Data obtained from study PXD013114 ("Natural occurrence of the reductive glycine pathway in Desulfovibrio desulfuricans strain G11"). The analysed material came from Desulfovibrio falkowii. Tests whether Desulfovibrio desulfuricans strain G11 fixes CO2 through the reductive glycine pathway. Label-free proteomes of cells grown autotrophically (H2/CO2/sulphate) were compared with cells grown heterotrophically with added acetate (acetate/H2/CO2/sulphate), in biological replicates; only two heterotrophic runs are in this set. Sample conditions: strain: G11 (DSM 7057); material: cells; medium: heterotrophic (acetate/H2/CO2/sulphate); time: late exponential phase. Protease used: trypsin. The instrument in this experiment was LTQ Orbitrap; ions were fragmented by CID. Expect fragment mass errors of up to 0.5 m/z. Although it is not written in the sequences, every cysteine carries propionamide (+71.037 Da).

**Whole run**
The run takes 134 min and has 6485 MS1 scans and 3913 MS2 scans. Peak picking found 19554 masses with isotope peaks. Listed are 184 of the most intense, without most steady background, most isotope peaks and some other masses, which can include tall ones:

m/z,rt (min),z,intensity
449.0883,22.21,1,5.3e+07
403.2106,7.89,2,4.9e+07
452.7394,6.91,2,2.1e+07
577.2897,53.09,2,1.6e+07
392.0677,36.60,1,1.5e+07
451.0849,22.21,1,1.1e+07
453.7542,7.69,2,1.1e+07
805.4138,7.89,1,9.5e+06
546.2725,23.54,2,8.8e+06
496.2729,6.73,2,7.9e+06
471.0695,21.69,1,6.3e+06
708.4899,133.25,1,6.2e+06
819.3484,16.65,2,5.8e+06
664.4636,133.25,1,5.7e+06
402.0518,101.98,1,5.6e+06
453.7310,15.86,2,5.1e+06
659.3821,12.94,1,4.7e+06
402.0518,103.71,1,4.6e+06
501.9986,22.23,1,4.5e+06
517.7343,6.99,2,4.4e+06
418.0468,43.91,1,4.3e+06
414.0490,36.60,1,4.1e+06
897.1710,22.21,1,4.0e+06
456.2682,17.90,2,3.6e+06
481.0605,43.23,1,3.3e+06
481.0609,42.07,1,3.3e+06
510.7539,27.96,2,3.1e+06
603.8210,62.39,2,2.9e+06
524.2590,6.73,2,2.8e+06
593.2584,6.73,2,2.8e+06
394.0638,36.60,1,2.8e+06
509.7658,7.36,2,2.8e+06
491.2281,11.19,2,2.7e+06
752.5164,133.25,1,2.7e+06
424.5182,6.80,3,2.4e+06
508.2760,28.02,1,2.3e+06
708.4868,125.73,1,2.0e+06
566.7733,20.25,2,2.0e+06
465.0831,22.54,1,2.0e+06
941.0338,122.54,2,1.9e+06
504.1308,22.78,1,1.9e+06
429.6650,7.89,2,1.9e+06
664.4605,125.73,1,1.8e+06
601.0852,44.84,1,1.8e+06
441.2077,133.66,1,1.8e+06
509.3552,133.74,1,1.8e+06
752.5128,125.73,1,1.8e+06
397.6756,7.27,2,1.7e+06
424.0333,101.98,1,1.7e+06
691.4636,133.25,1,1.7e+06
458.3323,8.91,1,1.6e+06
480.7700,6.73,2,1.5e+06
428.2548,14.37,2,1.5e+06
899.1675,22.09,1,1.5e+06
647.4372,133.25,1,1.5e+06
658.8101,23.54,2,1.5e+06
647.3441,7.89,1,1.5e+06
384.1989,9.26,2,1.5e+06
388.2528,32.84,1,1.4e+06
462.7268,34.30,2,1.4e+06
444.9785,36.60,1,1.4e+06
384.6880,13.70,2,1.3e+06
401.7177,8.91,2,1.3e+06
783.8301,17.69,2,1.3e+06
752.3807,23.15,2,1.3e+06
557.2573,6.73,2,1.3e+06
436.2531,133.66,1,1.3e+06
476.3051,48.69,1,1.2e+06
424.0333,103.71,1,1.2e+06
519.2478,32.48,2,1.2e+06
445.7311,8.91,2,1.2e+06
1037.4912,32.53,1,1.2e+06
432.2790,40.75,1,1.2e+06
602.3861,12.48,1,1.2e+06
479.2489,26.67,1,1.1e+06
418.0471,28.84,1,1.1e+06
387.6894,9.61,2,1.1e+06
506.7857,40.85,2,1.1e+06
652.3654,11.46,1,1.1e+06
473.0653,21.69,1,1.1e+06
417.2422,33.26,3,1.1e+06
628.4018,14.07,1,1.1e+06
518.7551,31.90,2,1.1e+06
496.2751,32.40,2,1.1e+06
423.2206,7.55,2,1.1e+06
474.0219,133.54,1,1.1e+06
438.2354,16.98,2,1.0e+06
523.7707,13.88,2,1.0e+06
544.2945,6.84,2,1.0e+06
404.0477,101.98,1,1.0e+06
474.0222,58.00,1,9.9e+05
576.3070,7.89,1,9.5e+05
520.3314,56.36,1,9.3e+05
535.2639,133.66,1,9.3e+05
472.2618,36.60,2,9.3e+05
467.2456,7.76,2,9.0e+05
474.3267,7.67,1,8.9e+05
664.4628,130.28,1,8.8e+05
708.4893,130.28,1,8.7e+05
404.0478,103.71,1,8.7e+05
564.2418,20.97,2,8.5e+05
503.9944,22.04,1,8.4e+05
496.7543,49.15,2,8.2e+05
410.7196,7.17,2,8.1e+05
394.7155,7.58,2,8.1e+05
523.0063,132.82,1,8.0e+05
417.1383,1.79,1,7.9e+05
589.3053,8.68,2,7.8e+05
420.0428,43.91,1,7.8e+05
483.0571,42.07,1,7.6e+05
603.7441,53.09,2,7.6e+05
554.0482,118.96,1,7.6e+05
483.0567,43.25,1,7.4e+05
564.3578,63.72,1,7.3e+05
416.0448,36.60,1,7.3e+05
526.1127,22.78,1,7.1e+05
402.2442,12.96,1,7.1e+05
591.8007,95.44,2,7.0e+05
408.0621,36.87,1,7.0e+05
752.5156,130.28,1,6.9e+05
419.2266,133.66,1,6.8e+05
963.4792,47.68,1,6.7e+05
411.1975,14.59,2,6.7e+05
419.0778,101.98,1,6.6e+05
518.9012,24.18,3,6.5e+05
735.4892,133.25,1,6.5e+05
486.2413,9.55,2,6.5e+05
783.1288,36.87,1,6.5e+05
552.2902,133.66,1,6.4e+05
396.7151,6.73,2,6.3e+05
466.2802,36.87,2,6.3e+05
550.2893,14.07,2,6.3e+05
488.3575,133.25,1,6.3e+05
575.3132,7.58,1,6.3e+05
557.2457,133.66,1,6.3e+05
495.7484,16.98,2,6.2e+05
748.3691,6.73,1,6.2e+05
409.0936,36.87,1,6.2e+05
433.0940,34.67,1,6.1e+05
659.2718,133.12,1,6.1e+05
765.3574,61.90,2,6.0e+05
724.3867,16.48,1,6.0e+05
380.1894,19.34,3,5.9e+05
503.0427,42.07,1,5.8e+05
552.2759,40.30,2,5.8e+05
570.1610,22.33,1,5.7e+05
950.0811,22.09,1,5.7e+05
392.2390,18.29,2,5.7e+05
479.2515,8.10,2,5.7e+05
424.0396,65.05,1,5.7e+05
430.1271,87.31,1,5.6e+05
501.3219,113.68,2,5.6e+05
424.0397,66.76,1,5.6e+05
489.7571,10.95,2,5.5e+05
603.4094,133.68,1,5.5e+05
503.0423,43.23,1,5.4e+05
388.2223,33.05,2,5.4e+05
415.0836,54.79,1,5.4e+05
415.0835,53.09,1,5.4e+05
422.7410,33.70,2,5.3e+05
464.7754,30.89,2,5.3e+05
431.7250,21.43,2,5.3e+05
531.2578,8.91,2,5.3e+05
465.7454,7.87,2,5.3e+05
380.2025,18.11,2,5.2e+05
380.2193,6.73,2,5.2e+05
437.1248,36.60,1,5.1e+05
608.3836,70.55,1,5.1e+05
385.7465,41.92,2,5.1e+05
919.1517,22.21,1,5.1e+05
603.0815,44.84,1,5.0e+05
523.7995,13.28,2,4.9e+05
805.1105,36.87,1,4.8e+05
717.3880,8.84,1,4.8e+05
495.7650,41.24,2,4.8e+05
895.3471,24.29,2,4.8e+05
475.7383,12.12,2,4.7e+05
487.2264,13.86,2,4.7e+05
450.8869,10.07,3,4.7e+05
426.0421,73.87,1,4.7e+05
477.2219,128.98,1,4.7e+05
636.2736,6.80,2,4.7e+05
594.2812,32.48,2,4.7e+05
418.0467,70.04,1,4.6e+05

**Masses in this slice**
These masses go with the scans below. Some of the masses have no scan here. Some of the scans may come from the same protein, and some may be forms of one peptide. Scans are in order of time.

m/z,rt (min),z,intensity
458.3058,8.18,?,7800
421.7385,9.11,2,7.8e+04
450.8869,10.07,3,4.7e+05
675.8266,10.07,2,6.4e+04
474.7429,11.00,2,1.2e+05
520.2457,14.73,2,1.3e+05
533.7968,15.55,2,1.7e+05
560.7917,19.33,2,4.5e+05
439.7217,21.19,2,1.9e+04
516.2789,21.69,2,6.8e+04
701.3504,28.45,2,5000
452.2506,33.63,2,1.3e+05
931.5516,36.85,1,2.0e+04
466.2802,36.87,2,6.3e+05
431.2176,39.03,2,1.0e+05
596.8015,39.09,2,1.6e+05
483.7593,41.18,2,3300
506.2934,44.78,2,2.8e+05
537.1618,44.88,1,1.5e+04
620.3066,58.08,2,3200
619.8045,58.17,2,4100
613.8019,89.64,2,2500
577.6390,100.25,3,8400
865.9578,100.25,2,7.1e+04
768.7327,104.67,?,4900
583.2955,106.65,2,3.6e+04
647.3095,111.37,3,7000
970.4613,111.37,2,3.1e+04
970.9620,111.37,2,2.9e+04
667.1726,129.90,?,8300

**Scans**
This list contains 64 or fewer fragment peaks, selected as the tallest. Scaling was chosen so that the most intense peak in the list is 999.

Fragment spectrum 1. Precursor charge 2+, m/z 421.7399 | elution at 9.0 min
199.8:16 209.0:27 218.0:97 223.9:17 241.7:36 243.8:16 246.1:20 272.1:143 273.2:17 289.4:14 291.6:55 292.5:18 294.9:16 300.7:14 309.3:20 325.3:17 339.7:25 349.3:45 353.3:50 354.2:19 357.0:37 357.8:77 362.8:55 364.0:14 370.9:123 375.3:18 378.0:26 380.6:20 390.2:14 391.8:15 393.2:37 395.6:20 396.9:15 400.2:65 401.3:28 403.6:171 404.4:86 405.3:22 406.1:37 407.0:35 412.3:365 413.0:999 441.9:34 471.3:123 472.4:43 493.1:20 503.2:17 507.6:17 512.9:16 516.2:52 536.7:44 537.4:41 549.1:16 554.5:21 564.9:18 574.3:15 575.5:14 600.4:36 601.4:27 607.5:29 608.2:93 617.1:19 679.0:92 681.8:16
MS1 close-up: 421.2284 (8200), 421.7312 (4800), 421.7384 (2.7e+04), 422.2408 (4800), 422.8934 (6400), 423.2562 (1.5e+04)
Matched peaks:
413.0 → parent-H2O(2+)
272.1 → y3-NH3
218.0 → y2
608.2 → b6-NH3
516.2 → y5
537.4 → b5-NH3
600.4 → y6-NH3
209.0 → b2-NH3
554.5 → b5
Best match: QPTNLAAK, 95%
Source protein: Hydrogenase iron-sulfur subunit (Defa_00590, A0ABQ0E4F5)

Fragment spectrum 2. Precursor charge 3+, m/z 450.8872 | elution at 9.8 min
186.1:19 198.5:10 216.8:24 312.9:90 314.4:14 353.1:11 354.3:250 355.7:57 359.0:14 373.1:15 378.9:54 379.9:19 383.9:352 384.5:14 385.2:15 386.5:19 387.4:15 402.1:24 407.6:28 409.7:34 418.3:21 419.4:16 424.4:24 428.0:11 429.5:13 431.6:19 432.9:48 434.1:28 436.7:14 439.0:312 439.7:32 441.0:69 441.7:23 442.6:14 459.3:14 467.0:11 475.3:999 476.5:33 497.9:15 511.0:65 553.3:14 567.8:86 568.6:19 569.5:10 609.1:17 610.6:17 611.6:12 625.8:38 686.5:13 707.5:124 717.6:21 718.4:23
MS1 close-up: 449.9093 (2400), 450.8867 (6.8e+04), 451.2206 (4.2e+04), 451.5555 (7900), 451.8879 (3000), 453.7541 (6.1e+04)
Matched peaks:
475.3 → y10(2+)
354.3 → y7(2+)
707.5 → y7
312.9 → b3-H2O
567.8 → y12(2+)
511.0 → y11(2+)
402.1 → b4
418.3 → y8(2+)
Best match: ESNAGGQPGGHLAR, 99%
Source protein: Aldehyde ferredoxin oxidoreductase C-terminal domain-containing protein (Defa_04250, A0ABQ0E5E6)

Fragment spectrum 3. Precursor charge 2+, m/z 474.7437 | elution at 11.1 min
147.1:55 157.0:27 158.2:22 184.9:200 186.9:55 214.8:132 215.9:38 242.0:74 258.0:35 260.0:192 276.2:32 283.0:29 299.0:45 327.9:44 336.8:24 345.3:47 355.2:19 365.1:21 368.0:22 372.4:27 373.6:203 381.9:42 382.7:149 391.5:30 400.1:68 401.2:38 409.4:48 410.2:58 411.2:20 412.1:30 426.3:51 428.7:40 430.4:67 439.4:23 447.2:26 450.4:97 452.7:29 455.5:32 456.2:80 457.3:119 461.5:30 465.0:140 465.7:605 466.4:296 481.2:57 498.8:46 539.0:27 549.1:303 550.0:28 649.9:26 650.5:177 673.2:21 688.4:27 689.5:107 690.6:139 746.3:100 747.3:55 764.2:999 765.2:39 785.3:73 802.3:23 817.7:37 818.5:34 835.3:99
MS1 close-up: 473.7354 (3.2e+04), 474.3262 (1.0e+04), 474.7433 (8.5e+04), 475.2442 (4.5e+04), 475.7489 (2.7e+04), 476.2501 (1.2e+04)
Matched peaks:
764.2 → y6
465.7 → parent-H2O(2+)
549.1 → y4
466.4 → parent-NH3(2+)
373.6 → y6-H2O(2+)
184.9 → b2
382.7 → y6(2+)
746.3 → y6-H2O
835.3 → y7
785.3 → b7-NH3
400.1 → b4
481.2 → b5-H2O
147.1 → y1
299.0 → b3
765.2 → y6 isotope
276.2 → y2
550.0 → y4 isotope
157.0 → a2
802.3 → b7
673.2 → b6
Best match: LANTVCEK, 99%
Source protein: Hydrogenase iron-sulfur subunit (Defa_00590, A0ABQ0E4F5)

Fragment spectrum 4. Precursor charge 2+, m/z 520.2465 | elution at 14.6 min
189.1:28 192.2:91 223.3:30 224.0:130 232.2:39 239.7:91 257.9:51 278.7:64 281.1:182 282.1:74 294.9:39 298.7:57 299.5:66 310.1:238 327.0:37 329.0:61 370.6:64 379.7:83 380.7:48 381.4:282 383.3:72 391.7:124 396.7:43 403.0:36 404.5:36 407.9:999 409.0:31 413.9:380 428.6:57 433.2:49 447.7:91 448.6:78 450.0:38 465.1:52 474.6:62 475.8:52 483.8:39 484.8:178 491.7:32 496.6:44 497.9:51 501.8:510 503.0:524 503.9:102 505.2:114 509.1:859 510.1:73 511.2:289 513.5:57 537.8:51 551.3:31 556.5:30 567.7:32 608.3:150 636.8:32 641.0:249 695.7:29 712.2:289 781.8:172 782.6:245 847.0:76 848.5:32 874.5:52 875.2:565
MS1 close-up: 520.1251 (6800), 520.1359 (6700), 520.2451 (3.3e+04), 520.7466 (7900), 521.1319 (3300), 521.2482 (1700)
Matched peaks:
509.1 → y4
712.2 → b6-H2O
511.2 → parent-H2O(2+)
381.4 → y3
782.6 → y6
310.1 → y2
608.3 → y5
391.7 → y6(2+)
510.1 → y4 isotope
Best match: EQCVQAYK, 80%
Source protein: Hydrogenase iron-sulfur subunit (Defa_00590, A0ABQ0E4F5), if the peptide is right

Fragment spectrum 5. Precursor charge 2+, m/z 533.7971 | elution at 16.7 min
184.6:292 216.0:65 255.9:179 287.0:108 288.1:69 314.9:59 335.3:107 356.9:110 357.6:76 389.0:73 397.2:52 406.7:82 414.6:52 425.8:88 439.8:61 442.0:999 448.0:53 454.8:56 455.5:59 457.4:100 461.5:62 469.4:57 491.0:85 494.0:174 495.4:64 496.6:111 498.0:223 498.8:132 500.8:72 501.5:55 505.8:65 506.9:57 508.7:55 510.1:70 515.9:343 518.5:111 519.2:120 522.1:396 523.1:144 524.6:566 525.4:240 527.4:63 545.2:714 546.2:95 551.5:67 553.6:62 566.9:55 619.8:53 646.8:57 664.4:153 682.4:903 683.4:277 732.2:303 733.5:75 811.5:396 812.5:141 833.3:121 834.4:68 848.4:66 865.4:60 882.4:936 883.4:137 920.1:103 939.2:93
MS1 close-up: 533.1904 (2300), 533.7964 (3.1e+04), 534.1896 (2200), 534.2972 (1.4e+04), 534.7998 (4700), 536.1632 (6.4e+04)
Matched peaks:
442.0 → y8(2+)
882.4 → y8
682.4 → y6
545.2 → y5
524.6 → parent-H2O(2+)
811.5 → y7
522.1 → b5
732.2 → b7
683.4 → y6 isotope
523.1 → b5 isotope
812.5 → y7 isotope
883.4 → y8 isotope
833.3 → b8
546.2 → y5 isotope
834.4 → b8 isotope
216.0 → y2-H2O
865.4 → y8-NH3
448.0 → y4
Best match: ALAEHPITSK, 99%
Source protein: Aldehyde ferredoxin oxidoreductase C-terminal domain-containing protein (Defa_04250, A0ABQ0E5E6)

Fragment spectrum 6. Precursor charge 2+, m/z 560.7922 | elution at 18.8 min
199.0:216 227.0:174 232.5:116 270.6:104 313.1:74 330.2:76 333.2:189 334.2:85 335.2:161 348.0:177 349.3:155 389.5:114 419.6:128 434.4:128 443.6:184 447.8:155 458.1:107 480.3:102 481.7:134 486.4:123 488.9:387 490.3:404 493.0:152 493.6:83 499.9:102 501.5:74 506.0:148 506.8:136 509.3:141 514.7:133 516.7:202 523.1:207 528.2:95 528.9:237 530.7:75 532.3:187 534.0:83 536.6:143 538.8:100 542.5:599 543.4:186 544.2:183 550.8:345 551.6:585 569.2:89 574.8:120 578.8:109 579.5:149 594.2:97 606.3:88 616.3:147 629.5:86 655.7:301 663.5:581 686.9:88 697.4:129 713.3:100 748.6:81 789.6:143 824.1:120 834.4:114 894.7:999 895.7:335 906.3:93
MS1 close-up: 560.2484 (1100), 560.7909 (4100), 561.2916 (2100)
Matched peaks:
894.7 → y9
551.6 → parent-H2O(2+)
663.5 → y7
895.7 → y9 isotope
333.2 → y3
447.8 → y9(2+)
616.3 → b6
434.4 → y4
606.3 → y6
Best match: IIGCGTATTGR, 99%
Source protein: Aldehyde ferredoxin oxidoreductase C-terminal domain-containing protein (Defa_04250, A0ABQ0E5E6)

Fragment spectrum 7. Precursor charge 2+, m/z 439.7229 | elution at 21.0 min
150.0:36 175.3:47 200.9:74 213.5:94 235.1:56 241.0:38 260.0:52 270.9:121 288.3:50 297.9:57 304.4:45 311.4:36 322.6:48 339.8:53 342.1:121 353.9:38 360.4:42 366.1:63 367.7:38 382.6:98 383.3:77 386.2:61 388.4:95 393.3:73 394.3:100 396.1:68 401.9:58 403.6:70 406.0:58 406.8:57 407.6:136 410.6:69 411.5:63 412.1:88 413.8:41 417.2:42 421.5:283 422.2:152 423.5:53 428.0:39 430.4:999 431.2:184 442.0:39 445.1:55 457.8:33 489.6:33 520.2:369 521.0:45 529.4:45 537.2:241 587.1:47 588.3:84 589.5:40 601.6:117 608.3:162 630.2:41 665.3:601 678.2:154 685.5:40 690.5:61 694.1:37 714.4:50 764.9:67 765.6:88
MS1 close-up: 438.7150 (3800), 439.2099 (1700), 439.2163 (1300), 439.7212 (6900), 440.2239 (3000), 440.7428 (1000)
Matched peaks:
430.4 → parent-H2O(2+)
665.3 → y7
520.2 → y5-NH3
537.2 → y5
608.3 → y6
342.1 → b5
588.3 → b7
714.4 → b9-H2O
Best match: GGVGAVM[+15.9949]GSK, 98%
Source protein: Aldehyde ferredoxin oxidoreductase C-terminal domain-containing protein (Defa_04250, A0ABQ0E5E6)

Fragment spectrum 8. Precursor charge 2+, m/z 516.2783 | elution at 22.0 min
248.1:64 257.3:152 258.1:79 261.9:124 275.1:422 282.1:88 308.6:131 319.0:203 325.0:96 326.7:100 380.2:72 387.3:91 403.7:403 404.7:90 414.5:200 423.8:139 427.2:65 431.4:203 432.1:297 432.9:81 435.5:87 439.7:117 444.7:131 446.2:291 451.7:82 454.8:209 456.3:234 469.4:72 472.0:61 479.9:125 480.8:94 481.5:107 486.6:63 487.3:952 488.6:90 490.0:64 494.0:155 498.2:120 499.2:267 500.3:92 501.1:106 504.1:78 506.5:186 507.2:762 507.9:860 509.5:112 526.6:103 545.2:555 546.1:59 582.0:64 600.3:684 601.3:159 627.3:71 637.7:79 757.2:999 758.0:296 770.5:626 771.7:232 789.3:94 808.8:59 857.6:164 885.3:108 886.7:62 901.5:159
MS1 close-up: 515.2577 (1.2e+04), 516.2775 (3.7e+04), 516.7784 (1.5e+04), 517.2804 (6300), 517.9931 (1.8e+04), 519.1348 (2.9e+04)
Matched peaks:
757.2 → b7
487.3 → y4
507.2 → parent-H2O(2+)
600.3 → y5
770.5 → y7
545.2 → b5
275.1 → y2
432.1 → b4
758.0 → b7 isotope
771.7 → y7 isotope
319.0 → b3
601.3 → y5 isotope
261.9 → b2
885.3 → b8
432.9 → b4 isotope
546.1 → b5 isotope
Best match: CSGILPDKK, 99%
Source protein: Aldehyde ferredoxin oxidoreductase C-terminal domain-containing protein (Defa_04250, A0ABQ0E5E6)

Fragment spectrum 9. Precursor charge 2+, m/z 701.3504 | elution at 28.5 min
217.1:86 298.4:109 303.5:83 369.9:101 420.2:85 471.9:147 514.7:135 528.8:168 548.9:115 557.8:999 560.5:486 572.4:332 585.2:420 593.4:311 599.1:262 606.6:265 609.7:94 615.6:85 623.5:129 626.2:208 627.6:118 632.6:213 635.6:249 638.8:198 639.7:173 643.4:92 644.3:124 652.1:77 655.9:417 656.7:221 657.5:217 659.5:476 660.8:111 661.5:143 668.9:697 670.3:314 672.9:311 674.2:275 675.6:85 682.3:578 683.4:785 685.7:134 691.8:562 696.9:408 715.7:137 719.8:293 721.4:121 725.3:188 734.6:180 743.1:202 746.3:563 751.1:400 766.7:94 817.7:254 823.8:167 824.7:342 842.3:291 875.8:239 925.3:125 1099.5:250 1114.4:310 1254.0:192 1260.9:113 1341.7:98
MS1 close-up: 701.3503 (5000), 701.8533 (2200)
Matched peaks:
557.8 → y11(2+)
746.3 → y7
691.8 → parent-H2O(2+)
560.5 → y5
659.5 → y6
585.2 → b6
593.4 → y12(2+)
1114.4 → y11
842.3 → b9
1099.5 → b12
743.1 → b8
725.3 → b8-H2O
925.3 → b10-H2O
217.1 → b2
Best match: SEAPEAASVTGVQR, 99%
Source protein: Hydrogenase iron-sulfur subunit (Defa_00590, A0ABQ0E4F5)

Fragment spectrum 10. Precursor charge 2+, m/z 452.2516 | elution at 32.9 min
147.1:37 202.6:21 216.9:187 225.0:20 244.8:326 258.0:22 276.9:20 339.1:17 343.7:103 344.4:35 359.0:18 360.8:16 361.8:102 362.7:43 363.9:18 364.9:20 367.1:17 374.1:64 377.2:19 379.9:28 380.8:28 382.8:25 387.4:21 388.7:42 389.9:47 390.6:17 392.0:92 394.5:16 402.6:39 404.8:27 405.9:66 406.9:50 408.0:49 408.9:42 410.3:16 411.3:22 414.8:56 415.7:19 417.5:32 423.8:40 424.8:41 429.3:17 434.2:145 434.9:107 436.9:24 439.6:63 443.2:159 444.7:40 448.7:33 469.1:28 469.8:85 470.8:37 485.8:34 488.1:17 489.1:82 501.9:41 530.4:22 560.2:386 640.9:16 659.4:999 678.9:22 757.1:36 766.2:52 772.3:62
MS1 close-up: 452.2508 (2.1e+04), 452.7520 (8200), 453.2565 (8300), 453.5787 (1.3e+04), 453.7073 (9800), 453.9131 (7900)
Matched peaks:
659.4 → y6
560.2 → y5
244.8 → b2 or y4(2+)
216.9 → a2
443.2 → parent-H2O(2+)
489.1 → y4
374.1 → y3
772.3 → y7
147.1 → y1
757.1 → b7
Best match: MLVADQVK, 98%
Source protein: Hydrogenase iron-sulfur subunit (Defa_00590, A0ABQ0E4F5)

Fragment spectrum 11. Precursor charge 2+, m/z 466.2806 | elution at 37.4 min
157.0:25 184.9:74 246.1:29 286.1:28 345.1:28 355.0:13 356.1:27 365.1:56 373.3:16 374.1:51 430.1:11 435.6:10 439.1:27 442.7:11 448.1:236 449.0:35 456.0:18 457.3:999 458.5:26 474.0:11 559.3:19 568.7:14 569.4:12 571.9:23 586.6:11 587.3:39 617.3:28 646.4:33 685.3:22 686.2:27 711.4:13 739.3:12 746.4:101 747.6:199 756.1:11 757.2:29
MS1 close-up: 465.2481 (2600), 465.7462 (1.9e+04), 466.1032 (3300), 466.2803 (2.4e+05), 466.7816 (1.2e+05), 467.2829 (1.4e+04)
Matched peaks:
457.3 → parent-H2O(2+)
747.6 → y7
184.9 → b2
374.1 → y7(2+)
587.3 → b6
646.4 → y6
757.2 → b8
246.1 → y2
345.1 → y3
286.1 → b3
686.2 → b7
Best match: ALTSTIVAR, 99%
Source protein: Aldehyde ferredoxin oxidoreductase C-terminal domain-containing protein (Defa_04250, A0ABQ0E5E6)

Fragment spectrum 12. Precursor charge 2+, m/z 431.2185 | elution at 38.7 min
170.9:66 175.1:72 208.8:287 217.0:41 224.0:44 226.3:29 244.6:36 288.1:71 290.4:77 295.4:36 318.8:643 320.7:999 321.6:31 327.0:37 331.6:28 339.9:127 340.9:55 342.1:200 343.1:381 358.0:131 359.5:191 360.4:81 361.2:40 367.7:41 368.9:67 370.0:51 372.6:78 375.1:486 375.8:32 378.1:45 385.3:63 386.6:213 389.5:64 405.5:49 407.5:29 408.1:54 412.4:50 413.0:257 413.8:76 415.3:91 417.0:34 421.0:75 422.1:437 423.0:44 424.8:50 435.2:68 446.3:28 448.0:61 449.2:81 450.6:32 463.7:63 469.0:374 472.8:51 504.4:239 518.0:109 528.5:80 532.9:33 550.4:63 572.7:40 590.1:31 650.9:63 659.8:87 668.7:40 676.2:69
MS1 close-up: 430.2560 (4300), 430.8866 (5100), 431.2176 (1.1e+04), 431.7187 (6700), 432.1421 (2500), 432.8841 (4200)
Matched peaks: nothing assigned
Best match: no confident match

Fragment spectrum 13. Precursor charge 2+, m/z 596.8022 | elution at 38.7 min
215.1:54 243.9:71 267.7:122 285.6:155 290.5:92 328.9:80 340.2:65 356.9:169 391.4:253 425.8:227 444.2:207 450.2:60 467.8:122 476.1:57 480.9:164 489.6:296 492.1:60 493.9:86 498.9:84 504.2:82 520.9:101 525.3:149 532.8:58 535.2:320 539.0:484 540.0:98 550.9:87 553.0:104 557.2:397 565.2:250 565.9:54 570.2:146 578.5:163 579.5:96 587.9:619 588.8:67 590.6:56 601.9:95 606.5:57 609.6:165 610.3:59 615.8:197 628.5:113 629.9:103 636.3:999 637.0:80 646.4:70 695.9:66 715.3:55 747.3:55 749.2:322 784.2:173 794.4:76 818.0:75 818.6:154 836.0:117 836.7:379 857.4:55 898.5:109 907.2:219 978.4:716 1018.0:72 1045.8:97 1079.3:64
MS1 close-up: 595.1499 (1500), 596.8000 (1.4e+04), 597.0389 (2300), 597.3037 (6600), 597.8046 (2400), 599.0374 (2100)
Matched peaks:
636.3 → y5
978.4 → y9
587.9 → parent-H2O(2+)
557.2 → b6
836.7 → y7
749.2 → y6
391.4 → y3
565.2 → y4
907.2 → y8
444.2 → b5
356.9 → b4
628.5 → b7
1079.3 → y10
610.3 → b7-H2O
215.1 → b2
Best match: LTAASIACTDR, 99%
Source protein: Aldehyde ferredoxin oxidoreductase C-terminal domain-containing protein (Defa_04250, A0ABQ0E5E6)

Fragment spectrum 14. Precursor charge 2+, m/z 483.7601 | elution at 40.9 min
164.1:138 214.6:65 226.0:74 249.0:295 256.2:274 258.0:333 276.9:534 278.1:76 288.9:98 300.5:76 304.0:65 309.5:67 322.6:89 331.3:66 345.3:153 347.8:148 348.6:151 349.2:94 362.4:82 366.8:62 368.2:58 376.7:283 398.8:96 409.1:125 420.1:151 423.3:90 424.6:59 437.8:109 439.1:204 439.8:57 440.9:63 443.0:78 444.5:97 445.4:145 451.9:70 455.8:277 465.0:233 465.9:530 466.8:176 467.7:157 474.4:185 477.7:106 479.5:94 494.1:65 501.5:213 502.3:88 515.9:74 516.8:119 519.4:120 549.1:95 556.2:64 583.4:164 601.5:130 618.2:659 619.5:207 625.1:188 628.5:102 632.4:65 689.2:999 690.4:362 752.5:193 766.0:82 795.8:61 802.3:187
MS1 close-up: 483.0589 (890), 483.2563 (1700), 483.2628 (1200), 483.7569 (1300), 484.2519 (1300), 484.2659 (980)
Matched peaks:
689.2 → y7
618.2 → y6
276.9 → b2
690.4 → y7 isotope
249.0 → a2
802.3 → y8
474.4 → parent-H2O(2+)
345.3 → y7(2+)
309.5 → y6(2+)
Best match: YLAPM[+15.9949]GLGK isolated at M+1, 95%
Source protein: Hydrogenase iron-sulfur subunit (Defa_00590, A0ABQ0E4F5)

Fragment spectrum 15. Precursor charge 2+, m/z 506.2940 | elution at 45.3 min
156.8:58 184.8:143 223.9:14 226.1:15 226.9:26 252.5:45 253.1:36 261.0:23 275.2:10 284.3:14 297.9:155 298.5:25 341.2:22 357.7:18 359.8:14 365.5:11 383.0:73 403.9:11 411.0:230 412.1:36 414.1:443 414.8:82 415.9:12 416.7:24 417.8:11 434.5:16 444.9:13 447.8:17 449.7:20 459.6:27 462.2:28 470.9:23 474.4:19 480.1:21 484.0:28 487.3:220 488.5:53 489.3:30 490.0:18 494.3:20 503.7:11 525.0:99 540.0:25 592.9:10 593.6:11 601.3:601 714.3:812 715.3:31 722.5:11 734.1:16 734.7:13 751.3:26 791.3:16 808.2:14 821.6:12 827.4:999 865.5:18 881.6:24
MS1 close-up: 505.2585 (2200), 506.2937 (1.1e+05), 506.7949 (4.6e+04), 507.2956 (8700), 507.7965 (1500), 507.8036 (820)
Matched peaks:
827.4 → y8
714.3 → y7
601.3 → y6
414.1 → y8(2+)
411.0 → b4
487.3 → y5
297.9 → b3
184.8 → b2
525.0 → b5
383.0 → a4
488.5 → y5 isotope
412.1 → b4 isotope
715.3 → y7 isotope
751.3 → b7
470.9 → y9(2+)
261.0 → y3
Best match: AIIINPEGGK, 99%
Source protein: Aldehyde ferredoxin oxidoreductase C-terminal domain-containing protein (Defa_04250, A0ABQ0E5E6)

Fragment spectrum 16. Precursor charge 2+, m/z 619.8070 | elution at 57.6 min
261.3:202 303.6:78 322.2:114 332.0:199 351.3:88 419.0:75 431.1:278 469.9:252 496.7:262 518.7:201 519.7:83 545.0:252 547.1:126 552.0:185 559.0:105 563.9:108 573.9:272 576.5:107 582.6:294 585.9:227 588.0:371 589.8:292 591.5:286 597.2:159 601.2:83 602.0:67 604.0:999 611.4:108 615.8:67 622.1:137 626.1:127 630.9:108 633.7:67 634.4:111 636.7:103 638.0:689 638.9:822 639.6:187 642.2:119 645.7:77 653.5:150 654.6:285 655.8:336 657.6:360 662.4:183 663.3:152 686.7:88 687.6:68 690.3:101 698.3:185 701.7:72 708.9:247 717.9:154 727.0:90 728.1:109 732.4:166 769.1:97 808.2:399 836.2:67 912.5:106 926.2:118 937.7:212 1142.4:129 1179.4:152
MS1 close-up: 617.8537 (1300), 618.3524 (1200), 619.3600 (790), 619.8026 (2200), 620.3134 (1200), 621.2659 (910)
Matched peaks:
808.2 → y8
431.1 → b4
332.0 → b3
698.3 → b7-H2O
576.5 → y11(2+)
Best match: SPM[+15.9949]VVDAATFGK, 85%
Source protein: Hydrogenase iron-sulfur subunit (Defa_00590, A0ABQ0E4F5)

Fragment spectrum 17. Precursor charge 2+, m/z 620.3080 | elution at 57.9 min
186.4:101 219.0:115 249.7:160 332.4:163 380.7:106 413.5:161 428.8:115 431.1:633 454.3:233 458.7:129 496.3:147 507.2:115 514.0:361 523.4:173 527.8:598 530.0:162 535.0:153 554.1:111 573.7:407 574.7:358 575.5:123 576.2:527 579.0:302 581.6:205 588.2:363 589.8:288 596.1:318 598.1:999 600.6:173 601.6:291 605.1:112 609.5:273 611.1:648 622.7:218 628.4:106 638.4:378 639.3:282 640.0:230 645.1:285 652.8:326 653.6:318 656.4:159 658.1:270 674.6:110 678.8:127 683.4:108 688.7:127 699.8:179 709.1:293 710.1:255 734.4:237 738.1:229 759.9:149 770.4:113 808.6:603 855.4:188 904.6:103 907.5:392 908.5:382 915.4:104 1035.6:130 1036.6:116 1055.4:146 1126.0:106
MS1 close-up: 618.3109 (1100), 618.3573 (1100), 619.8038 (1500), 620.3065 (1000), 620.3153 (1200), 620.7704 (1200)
Matched peaks:
611.1 → parent-H2O(2+)
431.1 → b4
808.6 → y8
527.8 → y10(2+)
576.2 → y11(2+)
907.5 → y9
709.1 → y7
645.1 → b6
454.3 → y9(2+)
523.4 → y5
530.0 → b5
1035.6 → b10
Best match: SPM[+15.9949]VVDAATFGK isolated at M+1, 99%
Source protein: Hydrogenase iron-sulfur subunit (Defa_00590, A0ABQ0E4F5)

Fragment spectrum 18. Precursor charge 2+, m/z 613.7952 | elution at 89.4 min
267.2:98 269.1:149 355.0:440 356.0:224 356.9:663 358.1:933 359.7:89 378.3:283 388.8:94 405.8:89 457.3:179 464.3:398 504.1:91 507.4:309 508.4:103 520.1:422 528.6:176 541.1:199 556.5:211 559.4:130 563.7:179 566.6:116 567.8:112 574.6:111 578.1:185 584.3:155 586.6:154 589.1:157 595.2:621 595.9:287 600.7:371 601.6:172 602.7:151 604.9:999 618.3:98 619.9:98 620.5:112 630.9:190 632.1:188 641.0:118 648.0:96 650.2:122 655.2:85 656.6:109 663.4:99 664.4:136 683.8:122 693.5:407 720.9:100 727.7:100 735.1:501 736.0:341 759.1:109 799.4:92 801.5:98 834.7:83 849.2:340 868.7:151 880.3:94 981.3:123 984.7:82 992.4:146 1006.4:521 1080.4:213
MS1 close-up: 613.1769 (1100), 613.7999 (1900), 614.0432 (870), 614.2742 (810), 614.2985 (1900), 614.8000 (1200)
Matched peaks:
604.9 → parent-H2O(2+)
1006.4 → y9
735.1 → y6
849.2 → b8
1080.4 → b10
Best match: GYDGVMLLGCK, 95%
Source protein: Hydrogenase iron-sulfur subunit (Defa_00590, A0ABQ0E4F5)

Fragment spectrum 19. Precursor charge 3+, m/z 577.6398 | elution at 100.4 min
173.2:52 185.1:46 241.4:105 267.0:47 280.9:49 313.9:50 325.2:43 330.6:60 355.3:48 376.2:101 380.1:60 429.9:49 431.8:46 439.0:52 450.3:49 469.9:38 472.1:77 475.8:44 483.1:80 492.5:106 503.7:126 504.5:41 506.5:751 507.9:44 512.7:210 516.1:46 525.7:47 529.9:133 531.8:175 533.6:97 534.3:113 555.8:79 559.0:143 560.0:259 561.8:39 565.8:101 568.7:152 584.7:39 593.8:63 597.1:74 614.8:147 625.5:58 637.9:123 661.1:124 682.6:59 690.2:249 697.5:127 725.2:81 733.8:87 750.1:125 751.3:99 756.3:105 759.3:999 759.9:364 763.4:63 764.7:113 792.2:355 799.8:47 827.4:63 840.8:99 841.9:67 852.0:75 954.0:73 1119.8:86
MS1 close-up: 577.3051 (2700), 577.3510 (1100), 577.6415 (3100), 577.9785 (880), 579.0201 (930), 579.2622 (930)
Matched peaks: nothing assigned
Best match: none found

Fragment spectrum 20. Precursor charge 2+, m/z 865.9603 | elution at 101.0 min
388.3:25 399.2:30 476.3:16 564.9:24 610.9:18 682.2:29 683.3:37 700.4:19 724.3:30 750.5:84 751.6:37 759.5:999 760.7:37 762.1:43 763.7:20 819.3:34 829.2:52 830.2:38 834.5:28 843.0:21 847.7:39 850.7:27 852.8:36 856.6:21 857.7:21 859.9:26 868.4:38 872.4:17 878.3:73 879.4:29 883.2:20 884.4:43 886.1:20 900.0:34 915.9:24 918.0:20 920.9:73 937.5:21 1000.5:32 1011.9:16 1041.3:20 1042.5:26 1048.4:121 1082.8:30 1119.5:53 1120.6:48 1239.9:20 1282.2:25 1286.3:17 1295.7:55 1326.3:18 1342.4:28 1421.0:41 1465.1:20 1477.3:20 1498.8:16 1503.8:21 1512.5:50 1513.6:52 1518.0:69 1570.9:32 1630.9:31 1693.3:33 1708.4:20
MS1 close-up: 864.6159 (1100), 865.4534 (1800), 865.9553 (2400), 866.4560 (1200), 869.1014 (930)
Matched peaks:
759.5 → y15(2+)
1048.4 → y10
750.5 → y15-H2O(2+)
878.3 → y8
1119.5 → y11
1513.6 → b15 isotope
1512.5 → b15
682.2 → b7
879.4 → y8 isotope
1342.4 → b13
834.5 → b9-H2O
388.3 → y4
856.6 → parent-H2O(2+)
Best match: LVPSDVAGLNNFDAVAK isolated at M+1, 90%
Source protein: Aldehyde ferredoxin oxidoreductase C-terminal domain-containing protein (Defa_04250, A0ABQ0E5E6)

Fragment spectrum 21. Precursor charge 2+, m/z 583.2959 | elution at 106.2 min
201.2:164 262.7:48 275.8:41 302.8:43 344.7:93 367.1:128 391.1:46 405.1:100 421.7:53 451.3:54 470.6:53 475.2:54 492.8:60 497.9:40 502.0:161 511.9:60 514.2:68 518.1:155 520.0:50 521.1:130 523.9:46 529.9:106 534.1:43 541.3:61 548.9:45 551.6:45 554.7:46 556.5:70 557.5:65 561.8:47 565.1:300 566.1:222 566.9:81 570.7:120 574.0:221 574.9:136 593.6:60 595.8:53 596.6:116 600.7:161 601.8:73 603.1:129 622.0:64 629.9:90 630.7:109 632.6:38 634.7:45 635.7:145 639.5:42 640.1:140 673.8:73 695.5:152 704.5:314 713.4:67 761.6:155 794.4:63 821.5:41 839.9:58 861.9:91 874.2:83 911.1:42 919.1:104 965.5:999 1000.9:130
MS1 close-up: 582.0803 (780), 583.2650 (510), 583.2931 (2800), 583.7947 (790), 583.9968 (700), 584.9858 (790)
Matched peaks:
965.5 → y7
704.5 → y5
201.2 → b2
518.1 → y4
761.6 → b6
405.1 → y3
Best match: TVFNWIEEK, 95%
Source protein: Aldehyde ferredoxin oxidoreductase C-terminal domain-containing protein (Defa_04250, A0ABQ0E5E6)

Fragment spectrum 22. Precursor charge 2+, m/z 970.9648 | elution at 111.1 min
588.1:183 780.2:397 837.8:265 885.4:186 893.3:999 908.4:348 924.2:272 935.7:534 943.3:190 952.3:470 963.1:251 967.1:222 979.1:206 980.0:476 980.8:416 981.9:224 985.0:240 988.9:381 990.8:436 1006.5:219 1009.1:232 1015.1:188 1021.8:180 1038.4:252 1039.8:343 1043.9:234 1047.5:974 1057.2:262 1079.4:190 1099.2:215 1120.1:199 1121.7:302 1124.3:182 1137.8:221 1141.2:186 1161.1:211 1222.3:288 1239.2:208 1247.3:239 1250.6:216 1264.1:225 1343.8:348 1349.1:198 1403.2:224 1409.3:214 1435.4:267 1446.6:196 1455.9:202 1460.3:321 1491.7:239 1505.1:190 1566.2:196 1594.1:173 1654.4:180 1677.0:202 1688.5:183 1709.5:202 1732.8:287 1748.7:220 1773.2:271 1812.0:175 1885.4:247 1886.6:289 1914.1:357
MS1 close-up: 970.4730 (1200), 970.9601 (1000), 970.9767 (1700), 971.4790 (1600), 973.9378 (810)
Matched peaks: nothing assigned
Best match: no confident match

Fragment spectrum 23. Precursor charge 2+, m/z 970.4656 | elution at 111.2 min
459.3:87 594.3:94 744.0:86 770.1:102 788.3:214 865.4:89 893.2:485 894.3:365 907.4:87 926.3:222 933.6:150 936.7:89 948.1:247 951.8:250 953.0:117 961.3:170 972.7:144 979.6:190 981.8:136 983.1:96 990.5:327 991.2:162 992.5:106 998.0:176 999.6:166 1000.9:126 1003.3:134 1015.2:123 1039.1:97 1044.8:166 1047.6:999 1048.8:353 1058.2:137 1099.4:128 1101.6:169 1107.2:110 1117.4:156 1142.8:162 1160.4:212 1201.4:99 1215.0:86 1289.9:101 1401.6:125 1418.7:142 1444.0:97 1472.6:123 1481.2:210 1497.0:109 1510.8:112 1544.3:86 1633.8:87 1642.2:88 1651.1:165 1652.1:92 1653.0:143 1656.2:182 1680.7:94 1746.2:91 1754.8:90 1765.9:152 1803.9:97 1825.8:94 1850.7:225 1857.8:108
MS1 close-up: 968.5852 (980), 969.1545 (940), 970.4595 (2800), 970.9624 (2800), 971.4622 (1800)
Matched peaks:
1047.6 → y10
990.5 → b8
1101.6 → b9-NH3
1765.9 → b16
1418.7 → y13
865.4 → a7
459.3 → y5
1633.8 → b14-H2O
Best match: TCVFEEIPQEYAGLGGR, 99%
Source protein: Aldehyde ferredoxin oxidoreductase C-terminal domain-containing protein (Defa_04250, A0ABQ0E5E6)

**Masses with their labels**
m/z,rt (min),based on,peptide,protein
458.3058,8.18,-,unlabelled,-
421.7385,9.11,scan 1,QPTNLAAK,Hydrogenase iron-sulfur subunit (A0ABQ0E4F5)
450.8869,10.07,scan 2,ESNAGGQPGGHLAR,Aldehyde ferredoxin oxidoreductase C-terminal domain-containing protein (A0ABQ0E5E6)
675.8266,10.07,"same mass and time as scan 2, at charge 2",ESNAGGQPGGHLAR,Aldehyde ferredoxin oxidoreductase C-terminal domain-containing protein (A0ABQ0E5E6)
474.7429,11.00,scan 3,LANTVCEK,Hydrogenase iron-sulfur subunit (A0ABQ0E4F5)
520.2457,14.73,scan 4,EQCVQAYK (uncertain),"Hydrogenase iron-sulfur subunit (A0ABQ0E4F5), if the peptide is right"
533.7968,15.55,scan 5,ALAEHPITSK,Aldehyde ferredoxin oxidoreductase C-terminal domain-containing protein (A0ABQ0E5E6)
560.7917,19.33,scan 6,IIGCGTATTGR,Aldehyde ferredoxin oxidoreductase C-terminal domain-containing protein (A0ABQ0E5E6)
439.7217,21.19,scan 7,GGVGAVM[+15.9949]GSK,Aldehyde ferredoxin oxidoreductase C-terminal domain-containing protein (A0ABQ0E5E6)
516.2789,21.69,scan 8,CSGILPDKK,Aldehyde ferredoxin oxidoreductase C-terminal domain-containing protein (A0ABQ0E5E6)
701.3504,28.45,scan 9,SEAPEAASVTGVQR,Hydrogenase iron-sulfur subunit (A0ABQ0E4F5)
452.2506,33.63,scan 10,MLVADQVK,Hydrogenase iron-sulfur subunit (A0ABQ0E4F5)
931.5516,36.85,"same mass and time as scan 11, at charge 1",ALTSTIVAR,Aldehyde ferredoxin oxidoreductase C-terminal domain-containing protein (A0ABQ0E5E6)
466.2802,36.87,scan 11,ALTSTIVAR,Aldehyde ferredoxin oxidoreductase C-terminal domain-containing protein (A0ABQ0E5E6)
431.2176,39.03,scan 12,unlabelled,-
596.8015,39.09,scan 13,LTAASIACTDR,Aldehyde ferredoxin oxidoreductase C-terminal domain-containing protein (A0ABQ0E5E6)
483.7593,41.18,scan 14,YLAPM[+15.9949]GLGK isolated at M+1,Hydrogenase iron-sulfur subunit (A0ABQ0E4F5)
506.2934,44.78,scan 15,AIIINPEGGK,Aldehyde ferredoxin oxidoreductase C-terminal domain-containing protein (A0ABQ0E5E6)
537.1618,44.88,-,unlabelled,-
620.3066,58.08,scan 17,SPM[+15.9949]VVDAATFGK isolated at M+1,Hydrogenase iron-sulfur subunit (A0ABQ0E4F5)
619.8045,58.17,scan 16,SPM[+15.9949]VVDAATFGK,Hydrogenase iron-sulfur subunit (A0ABQ0E4F5)
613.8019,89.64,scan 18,GYDGVMLLGCK,Hydrogenase iron-sulfur subunit (A0ABQ0E4F5)
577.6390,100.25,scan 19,unlabelled,-
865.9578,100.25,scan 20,LVPSDVAGLNNFDAVAK isolated at M+1,Aldehyde ferredoxin oxidoreductase C-terminal domain-containing protein (A0ABQ0E5E6)
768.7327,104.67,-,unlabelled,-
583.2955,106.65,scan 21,TVFNWIEEK,Aldehyde ferredoxin oxidoreductase C-terminal domain-containing protein (A0ABQ0E5E6)
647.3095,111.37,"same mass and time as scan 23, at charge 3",TCVFEEIPQEYAGLGGR,Aldehyde ferredoxin oxidoreductase C-terminal domain-containing protein (A0ABQ0E5E6)
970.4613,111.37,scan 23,TCVFEEIPQEYAGLGGR,Aldehyde ferredoxin oxidoreductase C-terminal domain-containing protein (A0ABQ0E5E6)
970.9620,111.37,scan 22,unlabelled,-
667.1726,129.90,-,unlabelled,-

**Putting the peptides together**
- Scans 1, 3, 9, 10, 14, 16, 17 and 18: 7 peptides of Hydrogenase iron-sulfur subunit (Defa_00590, A0ABQ0E4F5). These scans cover residues 131-144, 198-205, 264-292, 364-371 and 674-684 of its 756 residues. Scan 4 may belong here too.
- Scans 2, 5, 6, 7, 8, 11, 13, 15, 20, 21 and 23: 11 peptides of Aldehyde ferredoxin oxidoreductase C-terminal domain-containing protein (Defa_04250, A0ABQ0E5E6). These scans cover residues 13-38, 85-98, 127-143, 165-175, 186-195, 199-208, 228-237, 301-309, 391-401 and 571-579 of its 579 residues.